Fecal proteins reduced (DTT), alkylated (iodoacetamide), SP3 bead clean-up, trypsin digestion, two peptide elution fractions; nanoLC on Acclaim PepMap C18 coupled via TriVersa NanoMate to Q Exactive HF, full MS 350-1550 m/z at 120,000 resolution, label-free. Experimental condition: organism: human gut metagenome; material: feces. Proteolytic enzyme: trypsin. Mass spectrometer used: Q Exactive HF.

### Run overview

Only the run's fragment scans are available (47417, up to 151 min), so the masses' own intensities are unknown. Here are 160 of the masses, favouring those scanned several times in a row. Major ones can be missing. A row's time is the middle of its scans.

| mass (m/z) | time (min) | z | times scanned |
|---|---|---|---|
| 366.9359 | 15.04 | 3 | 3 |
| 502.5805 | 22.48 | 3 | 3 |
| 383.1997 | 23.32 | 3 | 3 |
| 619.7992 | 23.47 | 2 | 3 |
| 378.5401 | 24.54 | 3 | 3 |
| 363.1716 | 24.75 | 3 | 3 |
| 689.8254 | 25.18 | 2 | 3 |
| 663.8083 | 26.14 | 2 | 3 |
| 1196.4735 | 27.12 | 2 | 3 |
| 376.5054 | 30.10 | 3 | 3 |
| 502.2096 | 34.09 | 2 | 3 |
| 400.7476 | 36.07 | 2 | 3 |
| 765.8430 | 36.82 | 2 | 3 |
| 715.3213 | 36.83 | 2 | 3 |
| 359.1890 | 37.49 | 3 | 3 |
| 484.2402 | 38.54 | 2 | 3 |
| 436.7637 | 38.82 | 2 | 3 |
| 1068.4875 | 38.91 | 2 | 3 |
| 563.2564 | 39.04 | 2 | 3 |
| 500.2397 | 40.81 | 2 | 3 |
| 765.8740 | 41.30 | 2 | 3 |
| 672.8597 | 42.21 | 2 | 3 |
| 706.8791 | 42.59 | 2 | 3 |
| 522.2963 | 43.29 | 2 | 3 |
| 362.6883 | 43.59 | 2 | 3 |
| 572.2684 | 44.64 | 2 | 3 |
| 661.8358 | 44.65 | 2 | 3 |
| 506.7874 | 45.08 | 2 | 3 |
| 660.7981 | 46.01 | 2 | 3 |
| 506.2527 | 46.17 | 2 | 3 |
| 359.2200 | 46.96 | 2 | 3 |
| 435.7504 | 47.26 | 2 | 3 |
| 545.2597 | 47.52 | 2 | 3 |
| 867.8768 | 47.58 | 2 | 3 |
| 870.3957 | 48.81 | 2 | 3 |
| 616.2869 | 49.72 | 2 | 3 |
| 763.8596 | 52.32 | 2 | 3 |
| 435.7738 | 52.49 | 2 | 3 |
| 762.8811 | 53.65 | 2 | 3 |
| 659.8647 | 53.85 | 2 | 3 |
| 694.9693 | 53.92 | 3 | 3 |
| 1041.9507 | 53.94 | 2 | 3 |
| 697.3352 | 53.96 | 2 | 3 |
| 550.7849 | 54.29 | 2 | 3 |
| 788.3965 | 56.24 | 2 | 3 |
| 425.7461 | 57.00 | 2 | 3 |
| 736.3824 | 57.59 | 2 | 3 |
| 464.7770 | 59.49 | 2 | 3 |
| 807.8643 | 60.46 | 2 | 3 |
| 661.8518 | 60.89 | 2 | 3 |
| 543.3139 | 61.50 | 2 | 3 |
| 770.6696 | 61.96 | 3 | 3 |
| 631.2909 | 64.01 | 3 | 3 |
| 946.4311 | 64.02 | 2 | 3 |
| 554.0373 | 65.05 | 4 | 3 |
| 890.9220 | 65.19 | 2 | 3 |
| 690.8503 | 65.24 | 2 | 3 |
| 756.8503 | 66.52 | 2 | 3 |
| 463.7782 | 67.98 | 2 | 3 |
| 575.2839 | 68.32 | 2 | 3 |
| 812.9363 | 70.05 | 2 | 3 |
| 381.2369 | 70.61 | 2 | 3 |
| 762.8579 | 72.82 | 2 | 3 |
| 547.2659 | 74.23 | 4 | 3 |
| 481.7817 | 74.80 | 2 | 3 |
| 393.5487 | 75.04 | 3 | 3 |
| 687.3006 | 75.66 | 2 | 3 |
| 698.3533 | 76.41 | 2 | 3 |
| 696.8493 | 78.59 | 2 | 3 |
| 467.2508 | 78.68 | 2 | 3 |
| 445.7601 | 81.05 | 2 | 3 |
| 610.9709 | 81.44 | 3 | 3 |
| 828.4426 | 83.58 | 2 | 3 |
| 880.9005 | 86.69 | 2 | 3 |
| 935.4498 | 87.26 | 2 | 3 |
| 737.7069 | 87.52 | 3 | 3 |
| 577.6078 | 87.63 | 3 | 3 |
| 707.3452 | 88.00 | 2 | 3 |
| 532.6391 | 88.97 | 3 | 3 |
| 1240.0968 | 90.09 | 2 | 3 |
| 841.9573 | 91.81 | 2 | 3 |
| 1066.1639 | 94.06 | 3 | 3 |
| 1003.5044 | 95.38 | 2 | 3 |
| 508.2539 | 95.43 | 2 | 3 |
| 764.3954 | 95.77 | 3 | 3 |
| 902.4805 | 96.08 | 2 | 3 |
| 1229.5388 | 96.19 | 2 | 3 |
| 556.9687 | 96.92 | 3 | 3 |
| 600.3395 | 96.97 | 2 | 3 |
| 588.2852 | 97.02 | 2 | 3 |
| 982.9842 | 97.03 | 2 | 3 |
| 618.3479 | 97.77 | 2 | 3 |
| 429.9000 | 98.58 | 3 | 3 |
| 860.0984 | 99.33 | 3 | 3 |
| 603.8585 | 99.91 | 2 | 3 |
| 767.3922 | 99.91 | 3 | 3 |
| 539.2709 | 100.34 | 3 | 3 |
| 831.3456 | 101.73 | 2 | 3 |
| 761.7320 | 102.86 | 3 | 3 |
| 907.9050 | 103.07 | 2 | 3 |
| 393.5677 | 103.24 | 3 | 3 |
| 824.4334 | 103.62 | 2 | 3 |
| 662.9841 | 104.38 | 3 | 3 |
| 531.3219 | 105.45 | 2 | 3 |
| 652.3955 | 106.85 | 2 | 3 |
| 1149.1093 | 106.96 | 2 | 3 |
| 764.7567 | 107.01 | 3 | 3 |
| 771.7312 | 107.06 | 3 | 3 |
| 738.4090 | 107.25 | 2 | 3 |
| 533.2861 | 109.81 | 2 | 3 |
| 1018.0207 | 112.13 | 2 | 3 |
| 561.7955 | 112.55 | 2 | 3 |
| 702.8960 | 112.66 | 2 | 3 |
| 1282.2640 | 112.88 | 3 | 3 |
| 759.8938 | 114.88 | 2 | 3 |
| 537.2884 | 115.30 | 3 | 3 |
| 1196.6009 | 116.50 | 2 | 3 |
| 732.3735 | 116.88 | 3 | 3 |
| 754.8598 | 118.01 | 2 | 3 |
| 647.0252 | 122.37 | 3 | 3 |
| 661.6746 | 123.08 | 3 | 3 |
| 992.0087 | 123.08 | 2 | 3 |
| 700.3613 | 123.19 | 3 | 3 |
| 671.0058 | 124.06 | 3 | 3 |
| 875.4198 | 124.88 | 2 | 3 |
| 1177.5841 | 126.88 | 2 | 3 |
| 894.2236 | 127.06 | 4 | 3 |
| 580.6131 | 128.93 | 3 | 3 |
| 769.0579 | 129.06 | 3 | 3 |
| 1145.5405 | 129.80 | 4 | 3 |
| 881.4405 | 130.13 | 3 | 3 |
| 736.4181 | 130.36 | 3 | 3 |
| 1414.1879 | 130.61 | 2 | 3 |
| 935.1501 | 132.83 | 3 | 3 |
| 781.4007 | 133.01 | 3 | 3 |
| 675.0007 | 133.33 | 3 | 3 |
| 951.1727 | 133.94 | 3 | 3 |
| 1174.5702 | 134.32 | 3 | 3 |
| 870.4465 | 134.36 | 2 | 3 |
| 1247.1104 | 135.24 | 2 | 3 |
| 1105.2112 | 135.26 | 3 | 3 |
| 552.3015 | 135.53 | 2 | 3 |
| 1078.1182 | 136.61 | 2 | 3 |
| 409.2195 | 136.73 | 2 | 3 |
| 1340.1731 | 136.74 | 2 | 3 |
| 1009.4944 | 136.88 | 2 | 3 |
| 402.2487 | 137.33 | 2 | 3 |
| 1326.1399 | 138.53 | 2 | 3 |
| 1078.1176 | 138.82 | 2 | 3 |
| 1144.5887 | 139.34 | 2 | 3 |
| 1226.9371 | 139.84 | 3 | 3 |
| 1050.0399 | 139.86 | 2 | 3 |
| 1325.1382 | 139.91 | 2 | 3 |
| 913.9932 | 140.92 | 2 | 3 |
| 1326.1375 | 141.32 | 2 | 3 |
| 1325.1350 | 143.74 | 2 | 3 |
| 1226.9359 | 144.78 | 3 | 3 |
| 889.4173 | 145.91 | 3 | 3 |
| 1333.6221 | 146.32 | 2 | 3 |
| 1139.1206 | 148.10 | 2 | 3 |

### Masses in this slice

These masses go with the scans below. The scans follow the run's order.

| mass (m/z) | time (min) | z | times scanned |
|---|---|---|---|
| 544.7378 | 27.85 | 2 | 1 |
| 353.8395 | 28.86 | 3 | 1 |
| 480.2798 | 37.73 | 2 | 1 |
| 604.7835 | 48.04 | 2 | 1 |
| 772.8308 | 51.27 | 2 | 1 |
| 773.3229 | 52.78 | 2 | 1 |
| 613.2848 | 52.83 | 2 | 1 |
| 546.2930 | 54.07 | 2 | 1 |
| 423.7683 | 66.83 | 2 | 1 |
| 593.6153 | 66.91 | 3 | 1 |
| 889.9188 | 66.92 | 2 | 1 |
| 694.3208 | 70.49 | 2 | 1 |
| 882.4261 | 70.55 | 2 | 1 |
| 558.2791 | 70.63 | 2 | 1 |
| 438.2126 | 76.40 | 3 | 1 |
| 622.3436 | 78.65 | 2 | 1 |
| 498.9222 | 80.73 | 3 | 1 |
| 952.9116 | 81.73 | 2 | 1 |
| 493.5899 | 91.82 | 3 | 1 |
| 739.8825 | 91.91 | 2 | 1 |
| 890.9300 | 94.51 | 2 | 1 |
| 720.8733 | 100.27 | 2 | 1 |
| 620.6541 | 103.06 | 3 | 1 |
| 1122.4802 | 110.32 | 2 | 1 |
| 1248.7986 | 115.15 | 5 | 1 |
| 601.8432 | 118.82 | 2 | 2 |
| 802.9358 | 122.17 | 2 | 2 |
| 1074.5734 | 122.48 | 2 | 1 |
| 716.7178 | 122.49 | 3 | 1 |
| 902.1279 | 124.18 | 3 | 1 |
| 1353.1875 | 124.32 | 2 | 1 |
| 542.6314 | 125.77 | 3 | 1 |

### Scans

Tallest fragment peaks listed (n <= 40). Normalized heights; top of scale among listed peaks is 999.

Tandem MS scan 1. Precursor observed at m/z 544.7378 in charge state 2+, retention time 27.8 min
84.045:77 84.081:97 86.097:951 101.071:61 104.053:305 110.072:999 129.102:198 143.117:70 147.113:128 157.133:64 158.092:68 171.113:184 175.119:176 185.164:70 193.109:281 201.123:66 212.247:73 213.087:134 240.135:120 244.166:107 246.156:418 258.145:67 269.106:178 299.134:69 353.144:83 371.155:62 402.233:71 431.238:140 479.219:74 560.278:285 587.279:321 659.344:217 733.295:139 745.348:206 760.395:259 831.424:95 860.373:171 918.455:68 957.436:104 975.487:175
Interpretation: MPDGTPEDAR
ID confidence: confident
Identified fragments:
* 84.045 = imm E-H2O
* 104.053 = imm M
* 158.092 = y1-NH3
* 175.119 = y1
* 246.156 = y2
* 371.155 = internal PDGT
* 479.219 = y9 2+
* 587.279 = y5
* 745.348 = y7
* 860.373 = y8
* 957.436 = y9

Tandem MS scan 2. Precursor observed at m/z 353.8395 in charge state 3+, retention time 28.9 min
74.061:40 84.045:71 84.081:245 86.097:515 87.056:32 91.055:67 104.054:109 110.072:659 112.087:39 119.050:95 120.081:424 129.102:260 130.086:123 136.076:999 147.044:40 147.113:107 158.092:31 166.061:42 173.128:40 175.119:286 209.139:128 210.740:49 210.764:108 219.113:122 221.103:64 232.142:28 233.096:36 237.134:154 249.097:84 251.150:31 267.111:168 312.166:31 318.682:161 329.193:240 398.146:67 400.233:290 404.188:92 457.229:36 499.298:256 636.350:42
Interpretation: YMEHVAPGR
ID confidence: confident
Identified fragments:
* 84.045 = imm E-H2O
* 104.054 = imm M
* 110.072 = imm H
* 112.087 = imm R-NH3
* 136.076 = imm Y
* 158.092 = y1-NH3
* 175.119 = y1
* 209.139 = internal HV-CO
* 232.142 = y2
* 237.134 = internal HV
* 312.166 = y3-NH3
* 318.682 = y6 2+
* 329.193 = y3
* 398.146 = internal MEH
* 400.233 = y4
* 499.298 = y5
* 636.350 = y6

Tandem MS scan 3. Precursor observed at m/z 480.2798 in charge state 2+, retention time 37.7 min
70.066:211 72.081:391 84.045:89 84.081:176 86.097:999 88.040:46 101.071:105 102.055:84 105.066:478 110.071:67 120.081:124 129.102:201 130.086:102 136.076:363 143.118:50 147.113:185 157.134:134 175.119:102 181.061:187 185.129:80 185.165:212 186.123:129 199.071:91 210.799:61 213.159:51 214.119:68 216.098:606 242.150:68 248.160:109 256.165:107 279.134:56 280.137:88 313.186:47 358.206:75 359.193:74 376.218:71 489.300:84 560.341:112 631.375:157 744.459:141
Interpretation: SQLAALQTK
ID confidence: confident
Identified fragments:
* 84.045 = imm Q-NH3
* 84.081 = imm K-NH3
* 86.097 = imm L/I
* 101.071 = imm Q
* 129.102 = y1-H2O
* 130.086 = y1-NH3
* 147.113 = y1
* 157.134 = internal LA-CO
* 185.129 = internal LA
* 199.071 = b2-NH3
* 216.098 = b2
* 242.150 = internal QL
* 248.160 = y2
* 256.165 = internal LAA
* 313.186 = internal QLA
* 358.206 = y3-H2O
* 359.193 = y3-NH3
* 376.218 = y3
* 489.300 = y4
* 560.341 = y5
* 631.375 = y6
* 744.459 = y7

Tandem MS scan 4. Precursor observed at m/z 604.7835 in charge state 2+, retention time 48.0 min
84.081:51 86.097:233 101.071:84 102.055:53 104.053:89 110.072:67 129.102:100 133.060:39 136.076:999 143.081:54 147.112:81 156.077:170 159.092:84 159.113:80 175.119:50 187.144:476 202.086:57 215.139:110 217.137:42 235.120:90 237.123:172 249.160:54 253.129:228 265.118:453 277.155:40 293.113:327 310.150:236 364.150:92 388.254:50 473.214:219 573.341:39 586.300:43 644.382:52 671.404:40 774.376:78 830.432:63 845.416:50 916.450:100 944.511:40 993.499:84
Interpretation: YEAASTIYGPH
ID confidence: fairly confident
Not ruled out: YEAASTLYGPH (doubtful)
Mass alone cannot separate the I and L versions.
Identified fragments under the best match:
* 86.097 = imm L/I
* 102.055 = imm E
* 110.072 = imm H
* 136.076 = imm Y
* 143.081 = internal AA
* 156.077 = y1
* 187.144 = internal TI-CO
* 215.139 = internal TI
* 235.120 = y2-H2O
* 249.160 = internal IY-CO
* 253.129 = y2
* 265.118 = a2
* 277.155 = internal IY
* 293.113 = b2
* 310.150 = y3
* 364.150 = b3
* 473.214 = y4
* 586.300 = y5
* 774.376 = y7
* 845.416 = y8
* 916.450 = y9

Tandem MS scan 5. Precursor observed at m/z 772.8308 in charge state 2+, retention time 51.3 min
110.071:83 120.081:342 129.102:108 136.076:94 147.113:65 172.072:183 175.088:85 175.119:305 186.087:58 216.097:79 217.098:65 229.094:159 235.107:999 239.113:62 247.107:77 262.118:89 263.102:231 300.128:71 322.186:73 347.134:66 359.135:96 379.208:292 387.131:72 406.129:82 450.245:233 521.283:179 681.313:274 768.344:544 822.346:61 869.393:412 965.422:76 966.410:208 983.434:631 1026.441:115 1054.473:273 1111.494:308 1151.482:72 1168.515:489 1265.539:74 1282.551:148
Interpretation: DFNGGANTSC(+57.02)AAGFR
ID confidence: confident
Identified fragments:
* 120.081 = imm F
* 172.072 = internal NG
* 175.119 = y1
* 186.087 = internal AN
* 216.097 = internal NT
* 229.094 = internal NGG
* 235.107 = a2
* 262.118 = internal FN
* 263.102 = b2
* 300.128 = internal NGGA
* 322.186 = y2
* 359.135 = b3-H2O
* 379.208 = y3
* 450.245 = y4
* 521.283 = y5
* 681.313 = y6
* 768.344 = y7
* 869.393 = y8
* 965.422 = y9-H2O
* 966.410 = y9-NH3
* 983.434 = y9
* 1054.473 = y10
* 1111.494 = y11
* 1151.482 = y12-NH3
* 1168.515 = y12
* 1265.539 = y13-NH3
* 1282.551 = y13

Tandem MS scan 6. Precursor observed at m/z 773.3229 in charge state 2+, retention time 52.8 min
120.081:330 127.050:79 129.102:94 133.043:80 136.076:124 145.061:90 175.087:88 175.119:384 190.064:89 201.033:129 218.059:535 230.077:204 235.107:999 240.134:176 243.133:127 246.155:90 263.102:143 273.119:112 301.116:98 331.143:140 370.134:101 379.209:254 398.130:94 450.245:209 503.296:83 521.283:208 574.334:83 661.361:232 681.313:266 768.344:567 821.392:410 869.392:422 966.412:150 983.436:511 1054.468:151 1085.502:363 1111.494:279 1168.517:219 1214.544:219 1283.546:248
Relative to scan 5, this peptide measures about 0.98 Da heavier. Shared peaks include scan 5's y5, y6, y7, y8, y9, y10, y11 and y12. Moved by the same mass: scan 5's y13 to 1283.546.
Interpretation: DFN(+0.98)GGANTSC(+57.02)AAGFR
ID confidence: confident
Identified fragments:
* 120.081 = imm F
* 133.043 = imm C(cam)
* 175.119 = y1
* 230.077 = internal N(+0.98)GG
* 235.107 = a2
* 263.102 = b2
* 301.116 = internal N(+0.98)GGA
* 379.209 = y3
* 450.245 = y4
* 521.283 = y5
* 681.313 = y6
* 768.344 = y7
* 869.392 = y8
* 966.412 = y9-NH3
* 983.436 = y9
* 1054.468 = y10
* 1111.494 = y11
* 1168.517 = y12
* 1283.546 = y13

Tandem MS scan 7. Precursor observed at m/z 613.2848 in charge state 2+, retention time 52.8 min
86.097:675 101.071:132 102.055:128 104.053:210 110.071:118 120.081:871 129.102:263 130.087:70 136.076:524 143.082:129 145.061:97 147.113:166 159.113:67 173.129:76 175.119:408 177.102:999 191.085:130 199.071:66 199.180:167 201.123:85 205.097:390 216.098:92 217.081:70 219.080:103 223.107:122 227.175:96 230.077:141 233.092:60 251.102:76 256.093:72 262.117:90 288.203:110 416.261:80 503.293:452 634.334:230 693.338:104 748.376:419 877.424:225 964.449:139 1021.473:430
Interpretation: GFGSENMSQIR
ID confidence: confident
Identified fragments:
* 86.097 = imm L/I
* 101.071 = imm Q
* 102.055 = imm E
* 104.053 = imm M
* 120.081 = imm F
* 145.061 = internal GS
* 175.119 = y1
* 177.102 = a2
* 191.085 = internal MS-CO
* 199.071 = internal SE-H2O
* 205.097 = b2
* 216.098 = internal SQ
* 217.081 = internal SE
* 219.080 = internal MS
* 262.117 = b3
* 288.203 = y2
* 416.261 = y3
* 503.293 = y4
* 634.334 = y5
* 748.376 = y6
* 877.424 = y7
* 964.449 = y8
* 1021.473 = y9

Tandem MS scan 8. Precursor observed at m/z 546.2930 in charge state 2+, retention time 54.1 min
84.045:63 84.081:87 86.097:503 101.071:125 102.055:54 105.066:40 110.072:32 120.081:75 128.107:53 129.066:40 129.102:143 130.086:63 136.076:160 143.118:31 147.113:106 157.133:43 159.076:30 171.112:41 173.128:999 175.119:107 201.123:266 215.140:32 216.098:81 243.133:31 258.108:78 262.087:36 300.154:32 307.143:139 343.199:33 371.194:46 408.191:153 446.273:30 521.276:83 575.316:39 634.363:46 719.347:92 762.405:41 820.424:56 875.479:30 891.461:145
Interpretation: TVAGEILTC(+57.02)K
ID confidence: confident
Identified fragments:
* 84.045 = imm E-H2O
* 84.081 = imm K-NH3
* 86.097 = imm L/I
* 101.071 = internal AG-CO
* 102.055 = imm E
* 129.066 = internal AG
* 129.102 = y1-H2O
* 130.086 = y1-NH3
* 143.118 = internal VA-CO
* 147.113 = y1
* 171.112 = internal VA
* 173.128 = a2
* 201.123 = b2
* 215.140 = internal LT
* 243.133 = internal EI
* 258.108 = internal AGE
* 262.087 = internal TC(+57.02)
* 300.154 = internal GEI
* 307.143 = y2
* 371.194 = internal AGEI
* 408.191 = y3
* 521.276 = y4
* 634.363 = y5
* 820.424 = y7
* 891.461 = y8

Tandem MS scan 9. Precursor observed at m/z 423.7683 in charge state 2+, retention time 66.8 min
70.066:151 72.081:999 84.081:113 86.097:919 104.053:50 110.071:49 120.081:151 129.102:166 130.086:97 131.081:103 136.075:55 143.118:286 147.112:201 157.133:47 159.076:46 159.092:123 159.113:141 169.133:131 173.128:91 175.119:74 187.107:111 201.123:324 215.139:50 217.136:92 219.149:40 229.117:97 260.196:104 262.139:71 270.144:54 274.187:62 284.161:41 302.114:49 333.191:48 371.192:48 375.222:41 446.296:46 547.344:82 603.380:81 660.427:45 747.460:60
Interpretation: VSITSVLK
ID confidence: confident
Identified fragments:
* 72.081 = imm V
* 84.081 = imm K-NH3
* 86.097 = imm L/I
* 129.102 = y1-H2O
* 130.086 = y1-NH3
* 147.112 = y1
* 159.113 = a2
* 173.128 = internal SI-CO
* 187.107 = b2
* 201.123 = internal SI
* 215.139 = y4-NH3 2+
* 260.196 = y2
* 446.296 = y4
* 547.344 = y5
* 660.427 = y6
* 747.460 = y7

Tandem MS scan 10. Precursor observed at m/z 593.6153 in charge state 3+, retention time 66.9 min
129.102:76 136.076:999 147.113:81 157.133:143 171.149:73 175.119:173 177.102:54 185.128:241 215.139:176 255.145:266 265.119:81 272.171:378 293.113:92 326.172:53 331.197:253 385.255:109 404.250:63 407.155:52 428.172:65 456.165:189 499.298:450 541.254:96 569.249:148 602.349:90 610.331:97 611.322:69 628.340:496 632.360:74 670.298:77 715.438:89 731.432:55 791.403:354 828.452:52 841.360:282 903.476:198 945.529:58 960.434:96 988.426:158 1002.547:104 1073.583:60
Interpretation: AC(+57.02)SHITGGGFYENIPR
ID confidence: confident
Identified fragments:
* 136.076 = imm Y
* 175.119 = y1
* 215.139 = internal IT
* 255.145 = y2-NH3
* 265.119 = internal YE-CO
* 272.171 = y2
* 293.113 = internal YE
* 385.255 = y3
* 407.155 = internal YEN
* 428.172 = a4
* 456.165 = b4
* 499.298 = y4
* 541.254 = a5
* 569.249 = b5
* 610.331 = y5-H2O
* 628.340 = y5
* 670.298 = b6
* 791.403 = y6
* 841.360 = b9
* 960.434 = a10
* 988.426 = b10

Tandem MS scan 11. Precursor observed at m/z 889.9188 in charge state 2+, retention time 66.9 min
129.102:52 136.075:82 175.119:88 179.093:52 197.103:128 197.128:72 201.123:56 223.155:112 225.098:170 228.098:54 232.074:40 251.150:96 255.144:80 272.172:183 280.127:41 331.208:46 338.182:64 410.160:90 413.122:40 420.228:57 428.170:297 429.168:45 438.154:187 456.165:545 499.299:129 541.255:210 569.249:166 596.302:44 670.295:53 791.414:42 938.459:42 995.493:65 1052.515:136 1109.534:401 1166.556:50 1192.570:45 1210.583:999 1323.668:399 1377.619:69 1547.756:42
The same neutral mass as scan 10, in a different charge state and at about the same time. Shared peaks include that scan's b4, b5, b6, y1, y2 and y4.
Interpretation: AC(+57.02)SHITGGGFYENIPR
ID confidence: confident
Identified fragments:
* 136.075 = imm Y
* 175.119 = y1
* 197.103 = internal SH-CO
* 223.155 = internal HI-CO
* 225.098 = internal SH
* 232.074 = b2
* 251.150 = internal HI
* 255.144 = y2-NH3
* 272.172 = y2
* 338.182 = internal SHI
* 428.170 = a4
* 438.154 = b4-H2O
* 456.165 = b4
* 499.299 = y4
* 541.255 = a5
* 569.249 = b5
* 670.295 = b6
* 995.493 = y8
* 1052.515 = y9
* 1109.534 = y10
* 1192.570 = y11-H2O
* 1210.583 = y11
* 1323.668 = y12
* 1547.756 = y14

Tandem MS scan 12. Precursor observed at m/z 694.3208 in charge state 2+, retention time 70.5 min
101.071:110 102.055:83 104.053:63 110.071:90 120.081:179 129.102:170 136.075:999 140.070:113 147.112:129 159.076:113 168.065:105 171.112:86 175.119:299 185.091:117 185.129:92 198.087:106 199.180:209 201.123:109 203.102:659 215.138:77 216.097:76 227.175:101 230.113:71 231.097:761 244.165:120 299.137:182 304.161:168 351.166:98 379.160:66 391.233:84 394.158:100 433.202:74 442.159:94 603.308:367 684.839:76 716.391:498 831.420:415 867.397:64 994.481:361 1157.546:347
Interpretation: TEYYDLGLEER
ID confidence: confident
Identified fragments:
* 102.055 = imm E
* 136.075 = imm Y
* 171.112 = internal LG
* 175.119 = y1
* 203.102 = a2
* 231.097 = b2
* 304.161 = y2
* 394.158 = b3
* 433.202 = y3
* 442.159 = internal YYD
* 603.308 = y5
* 716.391 = y6
* 831.420 = y7
* 994.481 = y8
* 1157.546 = y9

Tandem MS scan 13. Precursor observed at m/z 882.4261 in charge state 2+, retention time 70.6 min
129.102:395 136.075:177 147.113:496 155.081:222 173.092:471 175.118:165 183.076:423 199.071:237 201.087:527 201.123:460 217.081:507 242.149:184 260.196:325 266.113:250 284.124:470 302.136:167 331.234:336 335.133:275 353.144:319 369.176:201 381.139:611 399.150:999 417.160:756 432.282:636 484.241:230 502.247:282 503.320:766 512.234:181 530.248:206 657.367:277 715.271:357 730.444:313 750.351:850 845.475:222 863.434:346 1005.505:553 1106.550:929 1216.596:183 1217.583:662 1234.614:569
Interpretation: EATDIQTC(+57.02)DNIATALK
ID confidence: confident
Identified fragments:
* 129.102 = y1-H2O
* 147.113 = y1
* 173.092 = a2
* 183.076 = b2-H2O
* 199.071 = internal TD-H2O
* 201.087 = b2
* 217.081 = internal TD
* 242.149 = internal IQ
* 260.196 = y2
* 284.124 = b3-H2O
* 302.136 = b3
* 331.234 = y3
* 399.150 = b4-H2O
* 417.160 = b4
* 432.282 = y4
* 502.247 = a5
* 503.320 = y5
* 512.234 = b5-H2O
* 530.248 = b5
* 730.444 = y7
* 845.475 = y8
* 1005.505 = y9
* 1106.550 = y10
* 1216.596 = y11-H2O
* 1217.583 = y11-NH3
* 1234.614 = y11

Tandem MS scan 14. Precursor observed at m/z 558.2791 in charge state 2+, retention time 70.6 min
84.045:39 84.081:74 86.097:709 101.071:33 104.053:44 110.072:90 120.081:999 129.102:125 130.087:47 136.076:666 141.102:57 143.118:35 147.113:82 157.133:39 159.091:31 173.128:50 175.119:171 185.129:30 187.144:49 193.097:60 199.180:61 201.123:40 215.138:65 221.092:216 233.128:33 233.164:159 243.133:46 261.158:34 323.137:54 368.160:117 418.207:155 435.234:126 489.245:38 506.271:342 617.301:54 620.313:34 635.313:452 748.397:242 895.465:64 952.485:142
Interpretation: YGFIEAPYR
ID confidence: confident
Identified fragments:
* 84.045 = imm E-H2O
* 86.097 = imm L/I
* 120.081 = imm F
* 136.076 = imm Y
* 175.119 = y1
* 193.097 = a2
* 215.138 = internal IE-CO
* 221.092 = b2
* 233.164 = internal FI-CO
* 243.133 = internal IE
* 261.158 = internal FI
* 368.160 = b3
* 418.207 = y3-NH3
* 435.234 = y3
* 489.245 = y4-NH3
* 506.271 = y4
* 617.301 = y5-H2O
* 635.313 = y5
* 748.397 = y6
* 895.465 = y7
* 952.485 = y8

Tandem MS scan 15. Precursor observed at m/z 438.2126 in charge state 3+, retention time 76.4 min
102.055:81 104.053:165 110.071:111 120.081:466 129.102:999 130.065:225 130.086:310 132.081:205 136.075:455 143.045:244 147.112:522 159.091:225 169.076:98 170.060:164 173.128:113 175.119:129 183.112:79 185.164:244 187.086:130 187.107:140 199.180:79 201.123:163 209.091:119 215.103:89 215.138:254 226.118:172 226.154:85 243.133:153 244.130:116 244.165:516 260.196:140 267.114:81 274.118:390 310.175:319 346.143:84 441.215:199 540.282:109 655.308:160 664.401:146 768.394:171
Interpretation: DWDKIDVMYK
ID confidence: confident
Identified fragments:
* 104.053 = imm M
* 129.102 = y1-H2O
* 130.086 = y1-NH3
* 136.075 = imm Y
* 147.112 = y1
* 159.091 = imm W
* 274.118 = a2
* 310.175 = y2
* 346.143 = internal DVM
* 441.215 = y3
* 540.282 = y4
* 655.308 = y5
* 768.394 = y6

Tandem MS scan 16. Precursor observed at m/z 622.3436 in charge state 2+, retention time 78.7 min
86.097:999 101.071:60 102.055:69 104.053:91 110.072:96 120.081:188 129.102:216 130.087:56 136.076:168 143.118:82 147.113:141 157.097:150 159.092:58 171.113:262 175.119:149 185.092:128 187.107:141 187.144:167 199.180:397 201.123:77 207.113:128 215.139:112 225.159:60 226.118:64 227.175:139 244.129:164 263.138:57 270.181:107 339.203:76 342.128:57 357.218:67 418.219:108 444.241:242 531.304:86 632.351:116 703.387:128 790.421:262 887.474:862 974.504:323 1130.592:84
Interpretation: LGVSPSATLGWR
ID confidence: confident
Identified fragments:
* 86.097 = imm L/I
* 129.102 = internal GV-CO
* 143.118 = a2
* 157.097 = internal GV
* 159.092 = imm W
* 171.113 = b2
* 175.119 = y1
* 185.092 = internal SP
* 187.107 = internal VS
* 187.144 = internal TL-CO
* 215.139 = internal TL
* 226.118 = internal GVS-H2O
* 244.129 = internal GVS
* 270.181 = b3
* 339.203 = b4-H2O
* 418.219 = y3
* 444.241 = y8 2+
* 531.304 = y4
* 632.351 = y5
* 703.387 = y6
* 790.421 = y7
* 887.474 = y8
* 974.504 = y9
* 1130.592 = y11

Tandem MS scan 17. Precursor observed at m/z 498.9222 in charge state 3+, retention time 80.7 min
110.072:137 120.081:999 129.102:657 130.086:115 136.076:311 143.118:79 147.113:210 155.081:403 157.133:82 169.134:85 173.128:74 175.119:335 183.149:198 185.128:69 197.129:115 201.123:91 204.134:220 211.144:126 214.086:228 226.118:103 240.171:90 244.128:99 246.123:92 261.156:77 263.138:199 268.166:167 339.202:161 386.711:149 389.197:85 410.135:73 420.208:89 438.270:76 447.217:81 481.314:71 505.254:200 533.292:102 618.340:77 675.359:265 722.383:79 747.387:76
Interpretation: FM(+15.99)DPIKDVLTDGK
ID confidence: confident
Identified fragments:
* 120.081 = imm F
* 129.102 = y1-H2O
* 130.086 = y1-NH3
* 147.113 = y1
* 204.134 = y2
* 410.135 = b3
* 420.208 = y4
* 533.292 = y5
* 747.387 = y7

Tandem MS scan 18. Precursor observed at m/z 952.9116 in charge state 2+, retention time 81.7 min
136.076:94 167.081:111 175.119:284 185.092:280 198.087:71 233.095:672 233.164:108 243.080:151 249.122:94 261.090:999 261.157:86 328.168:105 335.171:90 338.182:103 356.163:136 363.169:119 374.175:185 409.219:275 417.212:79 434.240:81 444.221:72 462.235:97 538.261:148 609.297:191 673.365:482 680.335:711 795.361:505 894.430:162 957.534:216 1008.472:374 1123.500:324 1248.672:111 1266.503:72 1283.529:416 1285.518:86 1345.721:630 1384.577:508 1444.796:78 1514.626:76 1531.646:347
Interpretation: EMIFTC(+57.02)DNVDAAEAYR
ID confidence: confident
Identified fragments:
* 136.076 = imm Y
* 175.119 = y1
* 233.095 = a2
* 233.164 = internal IF-CO
* 243.080 = b2-H2O
* 249.122 = internal FT
* 261.090 = b2
* 261.157 = internal IF
* 338.182 = y2
* 356.163 = b3-H2O
* 374.175 = b3
* 409.219 = y3
* 538.261 = y4
* 609.297 = y5
* 680.335 = y6
* 795.361 = y7
* 894.430 = y8
* 1008.472 = y9
* 1123.500 = y10
* 1266.503 = y11-NH3
* 1283.529 = y11
* 1384.577 = y12
* 1514.626 = y13-NH3
* 1531.646 = y13

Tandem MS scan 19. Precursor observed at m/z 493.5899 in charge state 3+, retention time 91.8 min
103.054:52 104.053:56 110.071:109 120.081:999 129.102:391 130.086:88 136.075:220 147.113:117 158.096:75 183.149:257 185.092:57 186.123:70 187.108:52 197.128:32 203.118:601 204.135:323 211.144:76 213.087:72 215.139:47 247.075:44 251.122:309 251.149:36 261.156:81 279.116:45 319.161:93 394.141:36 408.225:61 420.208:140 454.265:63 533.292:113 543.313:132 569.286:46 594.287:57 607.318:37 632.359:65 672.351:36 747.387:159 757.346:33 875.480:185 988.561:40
Compared with scan 17, the neutral mass is about 16.00 Da lighter. Shared peaks include that scan's y1, y2, y4, y5 and y7. Moved by the same mass: scan 17's b3 to 394.141.
Interpretation: FMDPIKDVLTDGK
ID confidence: confident
Identified fragments:
* 104.053 = imm M
* 120.081 = imm F
* 129.102 = y1-H2O
* 130.086 = y1-NH3
* 147.113 = y1
* 183.149 = internal PI-CO
* 185.092 = internal DP-CO
* 186.123 = y2-H2O
* 187.108 = y2-NH3
* 197.128 = internal LT-H2O
* 204.135 = y2
* 211.144 = internal PI
* 213.087 = internal DP
* 215.139 = internal LT
* 247.075 = internal MD
* 251.122 = a2
* 279.116 = b2
* 319.161 = y3
* 394.141 = b3
* 420.208 = y4
* 454.265 = internal DPIK
* 533.292 = y5
* 543.313 = y10 2+
* 632.359 = y6
* 747.387 = y7
* 875.480 = y8
* 988.561 = y9

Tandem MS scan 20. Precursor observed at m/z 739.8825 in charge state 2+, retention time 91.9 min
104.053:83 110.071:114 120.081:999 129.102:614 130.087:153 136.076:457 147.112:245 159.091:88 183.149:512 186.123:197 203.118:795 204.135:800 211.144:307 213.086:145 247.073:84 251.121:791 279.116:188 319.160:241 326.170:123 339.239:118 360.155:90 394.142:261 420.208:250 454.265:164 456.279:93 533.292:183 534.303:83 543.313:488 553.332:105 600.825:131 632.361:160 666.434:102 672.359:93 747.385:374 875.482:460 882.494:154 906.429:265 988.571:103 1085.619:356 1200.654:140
Same neutral mass as scan 19, in a different charge state and at about the same time. Recurring here: that scan's y3, y4, y5, y6, y7, y8, y9 and y10 2+.
Interpretation: FMDPIKDVLTDGK
ID confidence: confident
Identified fragments:
* 104.053 = imm M
* 120.081 = imm F
* 129.102 = y1-H2O
* 130.087 = y1-NH3
* 147.112 = y1
* 183.149 = internal PI-CO
* 186.123 = y2-H2O
* 204.135 = y2
* 211.144 = internal PI
* 213.086 = internal DP
* 247.073 = internal MD
* 251.121 = a2
* 279.116 = b2
* 319.160 = y3
* 326.170 = internal DPI
* 339.239 = internal PIK
* 394.142 = b3
* 420.208 = y4
* 454.265 = internal DPIK
* 456.279 = internal IKDV
* 533.292 = y5
* 534.303 = y10-H2O 2+
* 543.313 = y10 2+
* 553.332 = internal PIKDV
* 600.825 = y11 2+
* 632.361 = y6
* 747.385 = y7
* 875.482 = y8
* 988.571 = y9
* 1085.619 = y10
* 1200.654 = y11

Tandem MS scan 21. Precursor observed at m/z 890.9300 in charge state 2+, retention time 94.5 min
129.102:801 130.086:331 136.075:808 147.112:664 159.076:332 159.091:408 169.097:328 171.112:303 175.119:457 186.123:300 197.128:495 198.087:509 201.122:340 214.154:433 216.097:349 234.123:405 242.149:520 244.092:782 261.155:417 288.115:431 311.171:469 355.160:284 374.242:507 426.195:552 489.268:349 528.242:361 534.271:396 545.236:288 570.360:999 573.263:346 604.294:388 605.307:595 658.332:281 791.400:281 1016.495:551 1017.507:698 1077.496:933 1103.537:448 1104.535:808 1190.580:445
Interpretation: unknown

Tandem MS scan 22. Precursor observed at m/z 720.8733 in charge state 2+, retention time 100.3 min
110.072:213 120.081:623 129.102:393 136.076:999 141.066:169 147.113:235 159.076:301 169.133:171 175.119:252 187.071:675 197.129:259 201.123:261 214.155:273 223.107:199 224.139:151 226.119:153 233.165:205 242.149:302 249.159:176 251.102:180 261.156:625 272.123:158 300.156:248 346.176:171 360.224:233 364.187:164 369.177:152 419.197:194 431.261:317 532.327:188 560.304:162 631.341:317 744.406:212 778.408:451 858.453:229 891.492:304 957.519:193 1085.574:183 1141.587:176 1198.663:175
Interpretation: GEISYLFAEAVNK
ID confidence: confident
Identified fragments:
* 120.081 = imm F
* 129.102 = y1-H2O
* 136.076 = imm Y
* 147.113 = y1
* 159.076 = a2
* 187.071 = b2
* 201.123 = internal IS
* 223.107 = internal SY-CO
* 251.102 = internal SY
* 261.156 = y2
* 272.123 = internal AEA
* 300.156 = b3
* 346.176 = internal ISY-H2O
* 360.224 = y3
* 364.187 = internal ISY
* 369.177 = b4-H2O
* 431.261 = y4
* 560.304 = y5
* 631.341 = y6
* 778.408 = y7
* 891.492 = y8
* 1141.587 = y10

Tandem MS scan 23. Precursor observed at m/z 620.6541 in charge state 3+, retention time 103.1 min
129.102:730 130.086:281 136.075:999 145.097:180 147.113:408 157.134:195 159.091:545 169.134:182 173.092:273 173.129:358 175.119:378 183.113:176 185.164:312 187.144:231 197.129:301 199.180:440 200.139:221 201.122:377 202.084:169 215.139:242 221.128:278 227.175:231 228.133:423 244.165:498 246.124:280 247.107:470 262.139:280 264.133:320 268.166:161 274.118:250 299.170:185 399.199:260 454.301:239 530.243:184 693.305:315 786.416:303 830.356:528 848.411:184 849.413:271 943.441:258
Interpretation: QYITALNIIHYMHDK
ID confidence: confident
Identified fragments:
* 129.102 = y1-H2O
* 130.086 = y1-NH3
* 136.075 = imm Y
* 147.113 = y1
* 262.139 = y2
* 264.133 = a2
* 274.118 = b2-H2O
* 299.170 = internal ALN
* 399.199 = y3
* 454.301 = internal LNII
* 530.243 = y4
* 693.305 = y5
* 786.416 = b7-H2O
* 830.356 = y6
* 848.411 = b14-H2O 2+
* 943.441 = y7

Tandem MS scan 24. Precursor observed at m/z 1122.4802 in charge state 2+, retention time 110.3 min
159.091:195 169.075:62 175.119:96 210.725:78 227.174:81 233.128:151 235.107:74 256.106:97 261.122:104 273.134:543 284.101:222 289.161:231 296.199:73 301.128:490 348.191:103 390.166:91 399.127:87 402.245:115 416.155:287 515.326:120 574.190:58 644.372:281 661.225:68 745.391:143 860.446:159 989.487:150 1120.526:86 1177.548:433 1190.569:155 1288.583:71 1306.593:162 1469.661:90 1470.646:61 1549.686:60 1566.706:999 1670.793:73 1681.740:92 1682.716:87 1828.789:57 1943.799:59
Interpretation: NWDFDPYEGMETDELIGGR
ID confidence: confident
Identified fragments:
* 159.091 = imm W
* 175.119 = y1
* 227.174 = internal LI
* 233.128 = internal PY-CO
* 261.122 = internal PY
* 273.134 = a2
* 284.101 = b2-NH3
* 289.161 = y3
* 301.128 = b2
* 390.166 = internal PYE
* 399.127 = b3-NH3
* 402.245 = y4
* 416.155 = b3
* 515.326 = y5
* 644.372 = y6
* 661.225 = b5-NH3
* 860.446 = y8
* 989.487 = y9
* 1120.526 = y10
* 1177.548 = y11
* 1288.583 = y12-H2O
* 1306.593 = y12
* 1469.661 = y13
* 1549.686 = y14-NH3
* 1566.706 = y14
* 1681.740 = y15
* 1828.789 = y16

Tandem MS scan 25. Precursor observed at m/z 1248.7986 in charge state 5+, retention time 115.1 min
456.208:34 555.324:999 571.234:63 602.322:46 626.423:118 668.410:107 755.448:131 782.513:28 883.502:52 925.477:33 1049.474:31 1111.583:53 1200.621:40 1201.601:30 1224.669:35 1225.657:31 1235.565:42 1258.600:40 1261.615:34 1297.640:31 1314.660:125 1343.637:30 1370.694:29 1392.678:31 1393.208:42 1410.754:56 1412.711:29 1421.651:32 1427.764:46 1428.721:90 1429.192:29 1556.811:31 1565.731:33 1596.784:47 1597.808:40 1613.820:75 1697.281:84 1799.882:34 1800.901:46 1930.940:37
Interpretation: not identified

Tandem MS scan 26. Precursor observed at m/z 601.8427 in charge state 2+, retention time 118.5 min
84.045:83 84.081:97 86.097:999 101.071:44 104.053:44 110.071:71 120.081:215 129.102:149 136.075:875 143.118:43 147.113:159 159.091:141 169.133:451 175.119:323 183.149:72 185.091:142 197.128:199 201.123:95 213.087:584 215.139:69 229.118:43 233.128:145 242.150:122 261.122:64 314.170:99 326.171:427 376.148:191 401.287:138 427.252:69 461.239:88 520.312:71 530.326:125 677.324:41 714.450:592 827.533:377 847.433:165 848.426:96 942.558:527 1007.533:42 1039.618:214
Interpretation: YPDLIAELLR
ID confidence: confident
Identified fragments:
* 84.045 = imm E-H2O
* 86.097 = imm L/I
* 136.075 = imm Y
* 175.119 = y1
* 185.091 = internal PD-CO
* 201.123 = internal DL-CO
* 213.087 = internal PD
* 229.118 = internal DL
* 233.128 = a2
* 261.122 = b2
* 314.170 = internal IAE
* 326.171 = internal PDL
* 376.148 = b3
* 401.287 = y3
* 427.252 = internal LIAE
* 520.312 = y9 2+
* 530.326 = y4
* 714.450 = y6
* 827.533 = y7
* 942.558 = y8
* 1039.618 = y9

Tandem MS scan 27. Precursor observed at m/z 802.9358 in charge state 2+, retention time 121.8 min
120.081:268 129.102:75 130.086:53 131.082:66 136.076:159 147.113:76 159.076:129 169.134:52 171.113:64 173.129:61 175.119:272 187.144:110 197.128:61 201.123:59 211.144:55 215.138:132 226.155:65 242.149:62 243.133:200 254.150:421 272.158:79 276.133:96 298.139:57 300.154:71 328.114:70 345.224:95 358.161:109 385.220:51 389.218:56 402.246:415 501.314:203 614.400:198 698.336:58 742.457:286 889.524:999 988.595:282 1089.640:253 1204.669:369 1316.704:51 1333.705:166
Interpretation: GTLEDTVFQLVGGIR
ID confidence: confident
Identified fragments:
* 120.081 = imm F
* 131.082 = a2
* 159.076 = b2
* 171.113 = internal GI
* 173.129 = internal TV-CO
* 175.119 = y1
* 187.144 = internal TL-CO
* 197.128 = internal TL-H2O
* 201.123 = internal TV
* 215.138 = internal TL
* 242.149 = internal QL
* 243.133 = internal LE
* 254.150 = b3-H2O
* 272.158 = b3
* 276.133 = internal FQ
* 345.224 = y3
* 358.161 = internal LED
* 385.220 = y4-NH3
* 389.218 = internal FQL
* 402.246 = y4
* 501.314 = y5
* 614.400 = y6
* 698.336 = b7-H2O
* 742.457 = y7
* 889.524 = y8
* 988.595 = y9
* 1089.640 = y10
* 1204.669 = y11
* 1333.705 = y12

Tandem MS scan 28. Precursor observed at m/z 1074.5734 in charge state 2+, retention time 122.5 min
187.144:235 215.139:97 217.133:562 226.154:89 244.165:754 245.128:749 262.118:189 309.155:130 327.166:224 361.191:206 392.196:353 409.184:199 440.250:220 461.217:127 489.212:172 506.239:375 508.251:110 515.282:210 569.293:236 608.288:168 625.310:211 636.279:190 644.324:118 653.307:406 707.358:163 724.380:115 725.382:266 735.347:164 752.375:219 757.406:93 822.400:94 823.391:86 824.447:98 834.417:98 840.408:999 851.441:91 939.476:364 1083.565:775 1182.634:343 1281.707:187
Interpretation: TIPFFNFVVPTQLEGVDPK
ID confidence: fairly confident
Identified fragments:
* 187.144 = a2
* 215.139 = b2
* 226.154 = y2-H2O
* 244.165 = y2
* 309.155 = internal PTQ-H2O
* 327.166 = internal PTQ
* 392.196 = internal PFF
* 409.184 = internal FFN
* 440.250 = y4-H2O
* 506.239 = internal PFFN
* 515.282 = y5
* 569.293 = internal PTQLE
* 644.324 = y6
* 653.307 = internal PFFNF
* 752.375 = internal PFFNFV
* 757.406 = y7
* 1083.565 = y10
* 1182.634 = y11
* 1281.707 = y12

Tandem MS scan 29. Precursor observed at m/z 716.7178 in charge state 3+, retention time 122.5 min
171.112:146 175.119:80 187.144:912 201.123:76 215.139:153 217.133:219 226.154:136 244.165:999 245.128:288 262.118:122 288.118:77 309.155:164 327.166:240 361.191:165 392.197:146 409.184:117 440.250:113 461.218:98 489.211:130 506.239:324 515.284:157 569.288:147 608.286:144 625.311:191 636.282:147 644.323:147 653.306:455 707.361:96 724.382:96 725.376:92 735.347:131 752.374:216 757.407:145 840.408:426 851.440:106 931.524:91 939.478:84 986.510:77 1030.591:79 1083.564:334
The same neutral mass as scan 28, at another charge and at about the same time. Shared peaks include scan 28's b2, y2, y5, y6, y7 and y10.
Interpretation: TIPFFNFVVPTQLEGVDPK
ID confidence: fairly confident
Identified fragments:
* 187.144 = a2
* 215.139 = b2
* 226.154 = y2-H2O
* 244.165 = y2
* 309.155 = internal PTQ-H2O
* 327.166 = internal PTQ
* 392.197 = internal PFF
* 409.184 = internal FFN
* 440.250 = y4-H2O
* 506.239 = internal PFFN
* 515.284 = y5
* 569.288 = internal PTQLE
* 644.323 = y6
* 653.306 = internal PFFNF
* 752.374 = internal PFFNFV
* 757.407 = y7
* 986.510 = y9
* 1083.564 = y10

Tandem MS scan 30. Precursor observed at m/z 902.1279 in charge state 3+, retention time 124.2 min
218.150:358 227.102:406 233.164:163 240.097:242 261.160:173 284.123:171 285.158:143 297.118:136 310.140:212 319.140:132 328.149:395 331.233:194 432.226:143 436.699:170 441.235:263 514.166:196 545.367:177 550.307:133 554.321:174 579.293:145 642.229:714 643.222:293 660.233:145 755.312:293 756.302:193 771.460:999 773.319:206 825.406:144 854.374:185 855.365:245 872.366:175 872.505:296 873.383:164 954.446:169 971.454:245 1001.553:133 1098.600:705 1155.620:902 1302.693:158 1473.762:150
Interpretation: EQGC(+57.02)NALVVFLGNFGPETPETLIAK
ID confidence: confident
Identified fragments:
* 218.150 = y2
* 227.102 = internal PE
* 233.164 = internal FL-CO
* 240.097 = b2-H2O
* 261.160 = internal FL
* 284.123 = internal GPE
* 297.118 = b3-H2O
* 310.140 = internal PET-H2O
* 319.140 = internal GNF
* 328.149 = internal PET
* 331.233 = y3
* 432.226 = internal FLGN
* 441.235 = internal PETL
* 545.367 = y5
* 554.321 = internal PETLI
* 642.229 = b6-H2O
* 643.222 = b6-NH3
* 660.233 = b6
* 755.312 = b7-H2O
* 756.302 = b7-NH3
* 771.460 = y7
* 773.319 = b7
* 854.374 = b8-H2O
* 855.365 = b8-NH3
* 872.505 = y8
* 954.446 = b9-NH3
* 971.454 = b9
* 1001.553 = y9
* 1098.600 = y10
* 1155.620 = y11
* 1302.693 = y12
* 1473.762 = y14

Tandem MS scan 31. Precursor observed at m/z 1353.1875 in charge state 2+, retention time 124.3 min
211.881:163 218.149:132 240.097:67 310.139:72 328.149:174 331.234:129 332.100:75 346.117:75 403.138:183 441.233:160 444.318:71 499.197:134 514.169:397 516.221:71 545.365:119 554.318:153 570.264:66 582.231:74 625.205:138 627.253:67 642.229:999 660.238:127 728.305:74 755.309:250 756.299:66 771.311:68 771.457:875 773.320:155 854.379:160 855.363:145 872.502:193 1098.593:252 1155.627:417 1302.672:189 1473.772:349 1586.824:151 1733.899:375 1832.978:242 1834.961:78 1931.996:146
Interpretation: EQGC(+57.02)NALVVFLGNFGPETPETLIAK with an M+1 precursor
ID confidence: confident
Identified fragments:
* 218.149 = y2
* 240.097 = b2-H2O
* 310.139 = internal PET-H2O
* 328.149 = internal PET
* 331.234 = y3
* 332.100 = internal GC(+57.02)N
* 346.117 = internal QGC(+57.02)
* 403.138 = internal GC(+57.02)NA
* 441.233 = internal PETL
* 444.318 = y4
* 545.365 = y5
* 554.318 = internal PETLI
* 642.229 = b6-H2O
* 660.238 = b6
* 755.309 = b7-H2O
* 756.299 = b7-NH3
* 771.457 = y7
* 773.320 = b7
* 854.379 = b8-H2O
* 855.363 = b8-NH3
* 872.502 = y8
* 1098.593 = y10
* 1155.627 = y11
* 1302.672 = y12
* 1473.772 = y14
* 1586.824 = y15
* 1733.899 = y16
* 1832.978 = y17

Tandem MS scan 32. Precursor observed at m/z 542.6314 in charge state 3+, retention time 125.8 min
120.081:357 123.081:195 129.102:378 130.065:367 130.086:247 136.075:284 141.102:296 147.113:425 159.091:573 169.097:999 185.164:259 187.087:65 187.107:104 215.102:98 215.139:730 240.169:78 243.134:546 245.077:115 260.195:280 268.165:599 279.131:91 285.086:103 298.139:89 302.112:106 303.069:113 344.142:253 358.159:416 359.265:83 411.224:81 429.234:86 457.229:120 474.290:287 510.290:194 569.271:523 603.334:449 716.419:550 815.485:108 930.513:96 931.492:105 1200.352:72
Interpretation: LEPAVWDVLEDVIK
ID confidence: confident
Identified fragments:
* 129.102 = y1-H2O
* 130.086 = y1-NH3
* 141.102 = internal PA-CO
* 147.113 = y1
* 159.091 = imm W
* 169.097 = internal PA
* 187.107 = internal DV-CO
* 215.102 = internal DV
* 215.139 = a2
* 243.134 = b2
* 245.077 = internal ED
* 260.195 = y2
* 268.165 = internal PAV
* 298.139 = internal EPA
* 302.112 = internal WD
* 344.142 = internal EDV
* 358.159 = internal LED
* 359.265 = y3
* 411.224 = b4
* 457.229 = internal DVLE
* 474.290 = y4
* 510.290 = b5
* 569.271 = internal PAVWD
* 603.334 = y5
* 716.419 = y6
* 815.485 = y7
* 930.513 = y8

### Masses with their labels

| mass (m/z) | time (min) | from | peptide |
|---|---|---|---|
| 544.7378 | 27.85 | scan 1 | MPDGTPEDAR |
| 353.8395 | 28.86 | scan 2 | YMEHVAPGR |
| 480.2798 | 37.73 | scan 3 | SQLAALQTK |
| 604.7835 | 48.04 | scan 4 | YEAASTIYGPH |
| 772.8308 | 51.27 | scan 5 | DFNGGANTSC(+57.02)AAGFR |
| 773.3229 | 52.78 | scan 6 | DFN(+0.98)GGANTSC(+57.02)AAGFR |
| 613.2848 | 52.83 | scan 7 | GFGSENMSQIR |
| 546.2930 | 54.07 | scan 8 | TVAGEILTC(+57.02)K |
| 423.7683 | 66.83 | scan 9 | VSITSVLK |
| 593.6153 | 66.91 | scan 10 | AC(+57.02)SHITGGGFYENIPR |
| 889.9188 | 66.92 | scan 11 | AC(+57.02)SHITGGGFYENIPR |
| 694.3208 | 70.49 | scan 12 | TEYYDLGLEER |
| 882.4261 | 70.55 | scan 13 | EATDIQTC(+57.02)DNIATALK |
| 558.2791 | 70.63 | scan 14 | YGFIEAPYR |
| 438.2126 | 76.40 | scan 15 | DWDKIDVMYK |
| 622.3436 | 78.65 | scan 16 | LGVSPSATLGWR |
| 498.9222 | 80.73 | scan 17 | FM(+15.99)DPIKDVLTDGK |
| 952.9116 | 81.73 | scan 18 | EMIFTC(+57.02)DNVDAAEAYR |
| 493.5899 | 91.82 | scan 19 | FMDPIKDVLTDGK |
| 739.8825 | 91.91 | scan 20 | FMDPIKDVLTDGK |
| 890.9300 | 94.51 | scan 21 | no label |
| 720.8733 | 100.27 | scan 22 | GEISYLFAEAVNK |
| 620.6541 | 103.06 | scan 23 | QYITALNIIHYMHDK |
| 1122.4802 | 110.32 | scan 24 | NWDFDPYEGMETDELIGGR |
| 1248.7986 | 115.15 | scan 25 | no label |
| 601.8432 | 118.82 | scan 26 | YPDLIAELLR |
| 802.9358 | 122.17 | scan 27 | GTLEDTVFQLVGGIR |
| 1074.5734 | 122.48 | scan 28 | TIPFFNFVVPTQLEGVDPK |
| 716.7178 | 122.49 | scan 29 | TIPFFNFVVPTQLEGVDPK |
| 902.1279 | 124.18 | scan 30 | EQGC(+57.02)NALVVFLGNFGPETPETLIAK |
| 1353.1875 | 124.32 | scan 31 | EQGC(+57.02)NALVVFLGNFGPETPETLIAK with an M+1 precursor |
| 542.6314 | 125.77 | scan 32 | LEPAVWDVLEDVIK |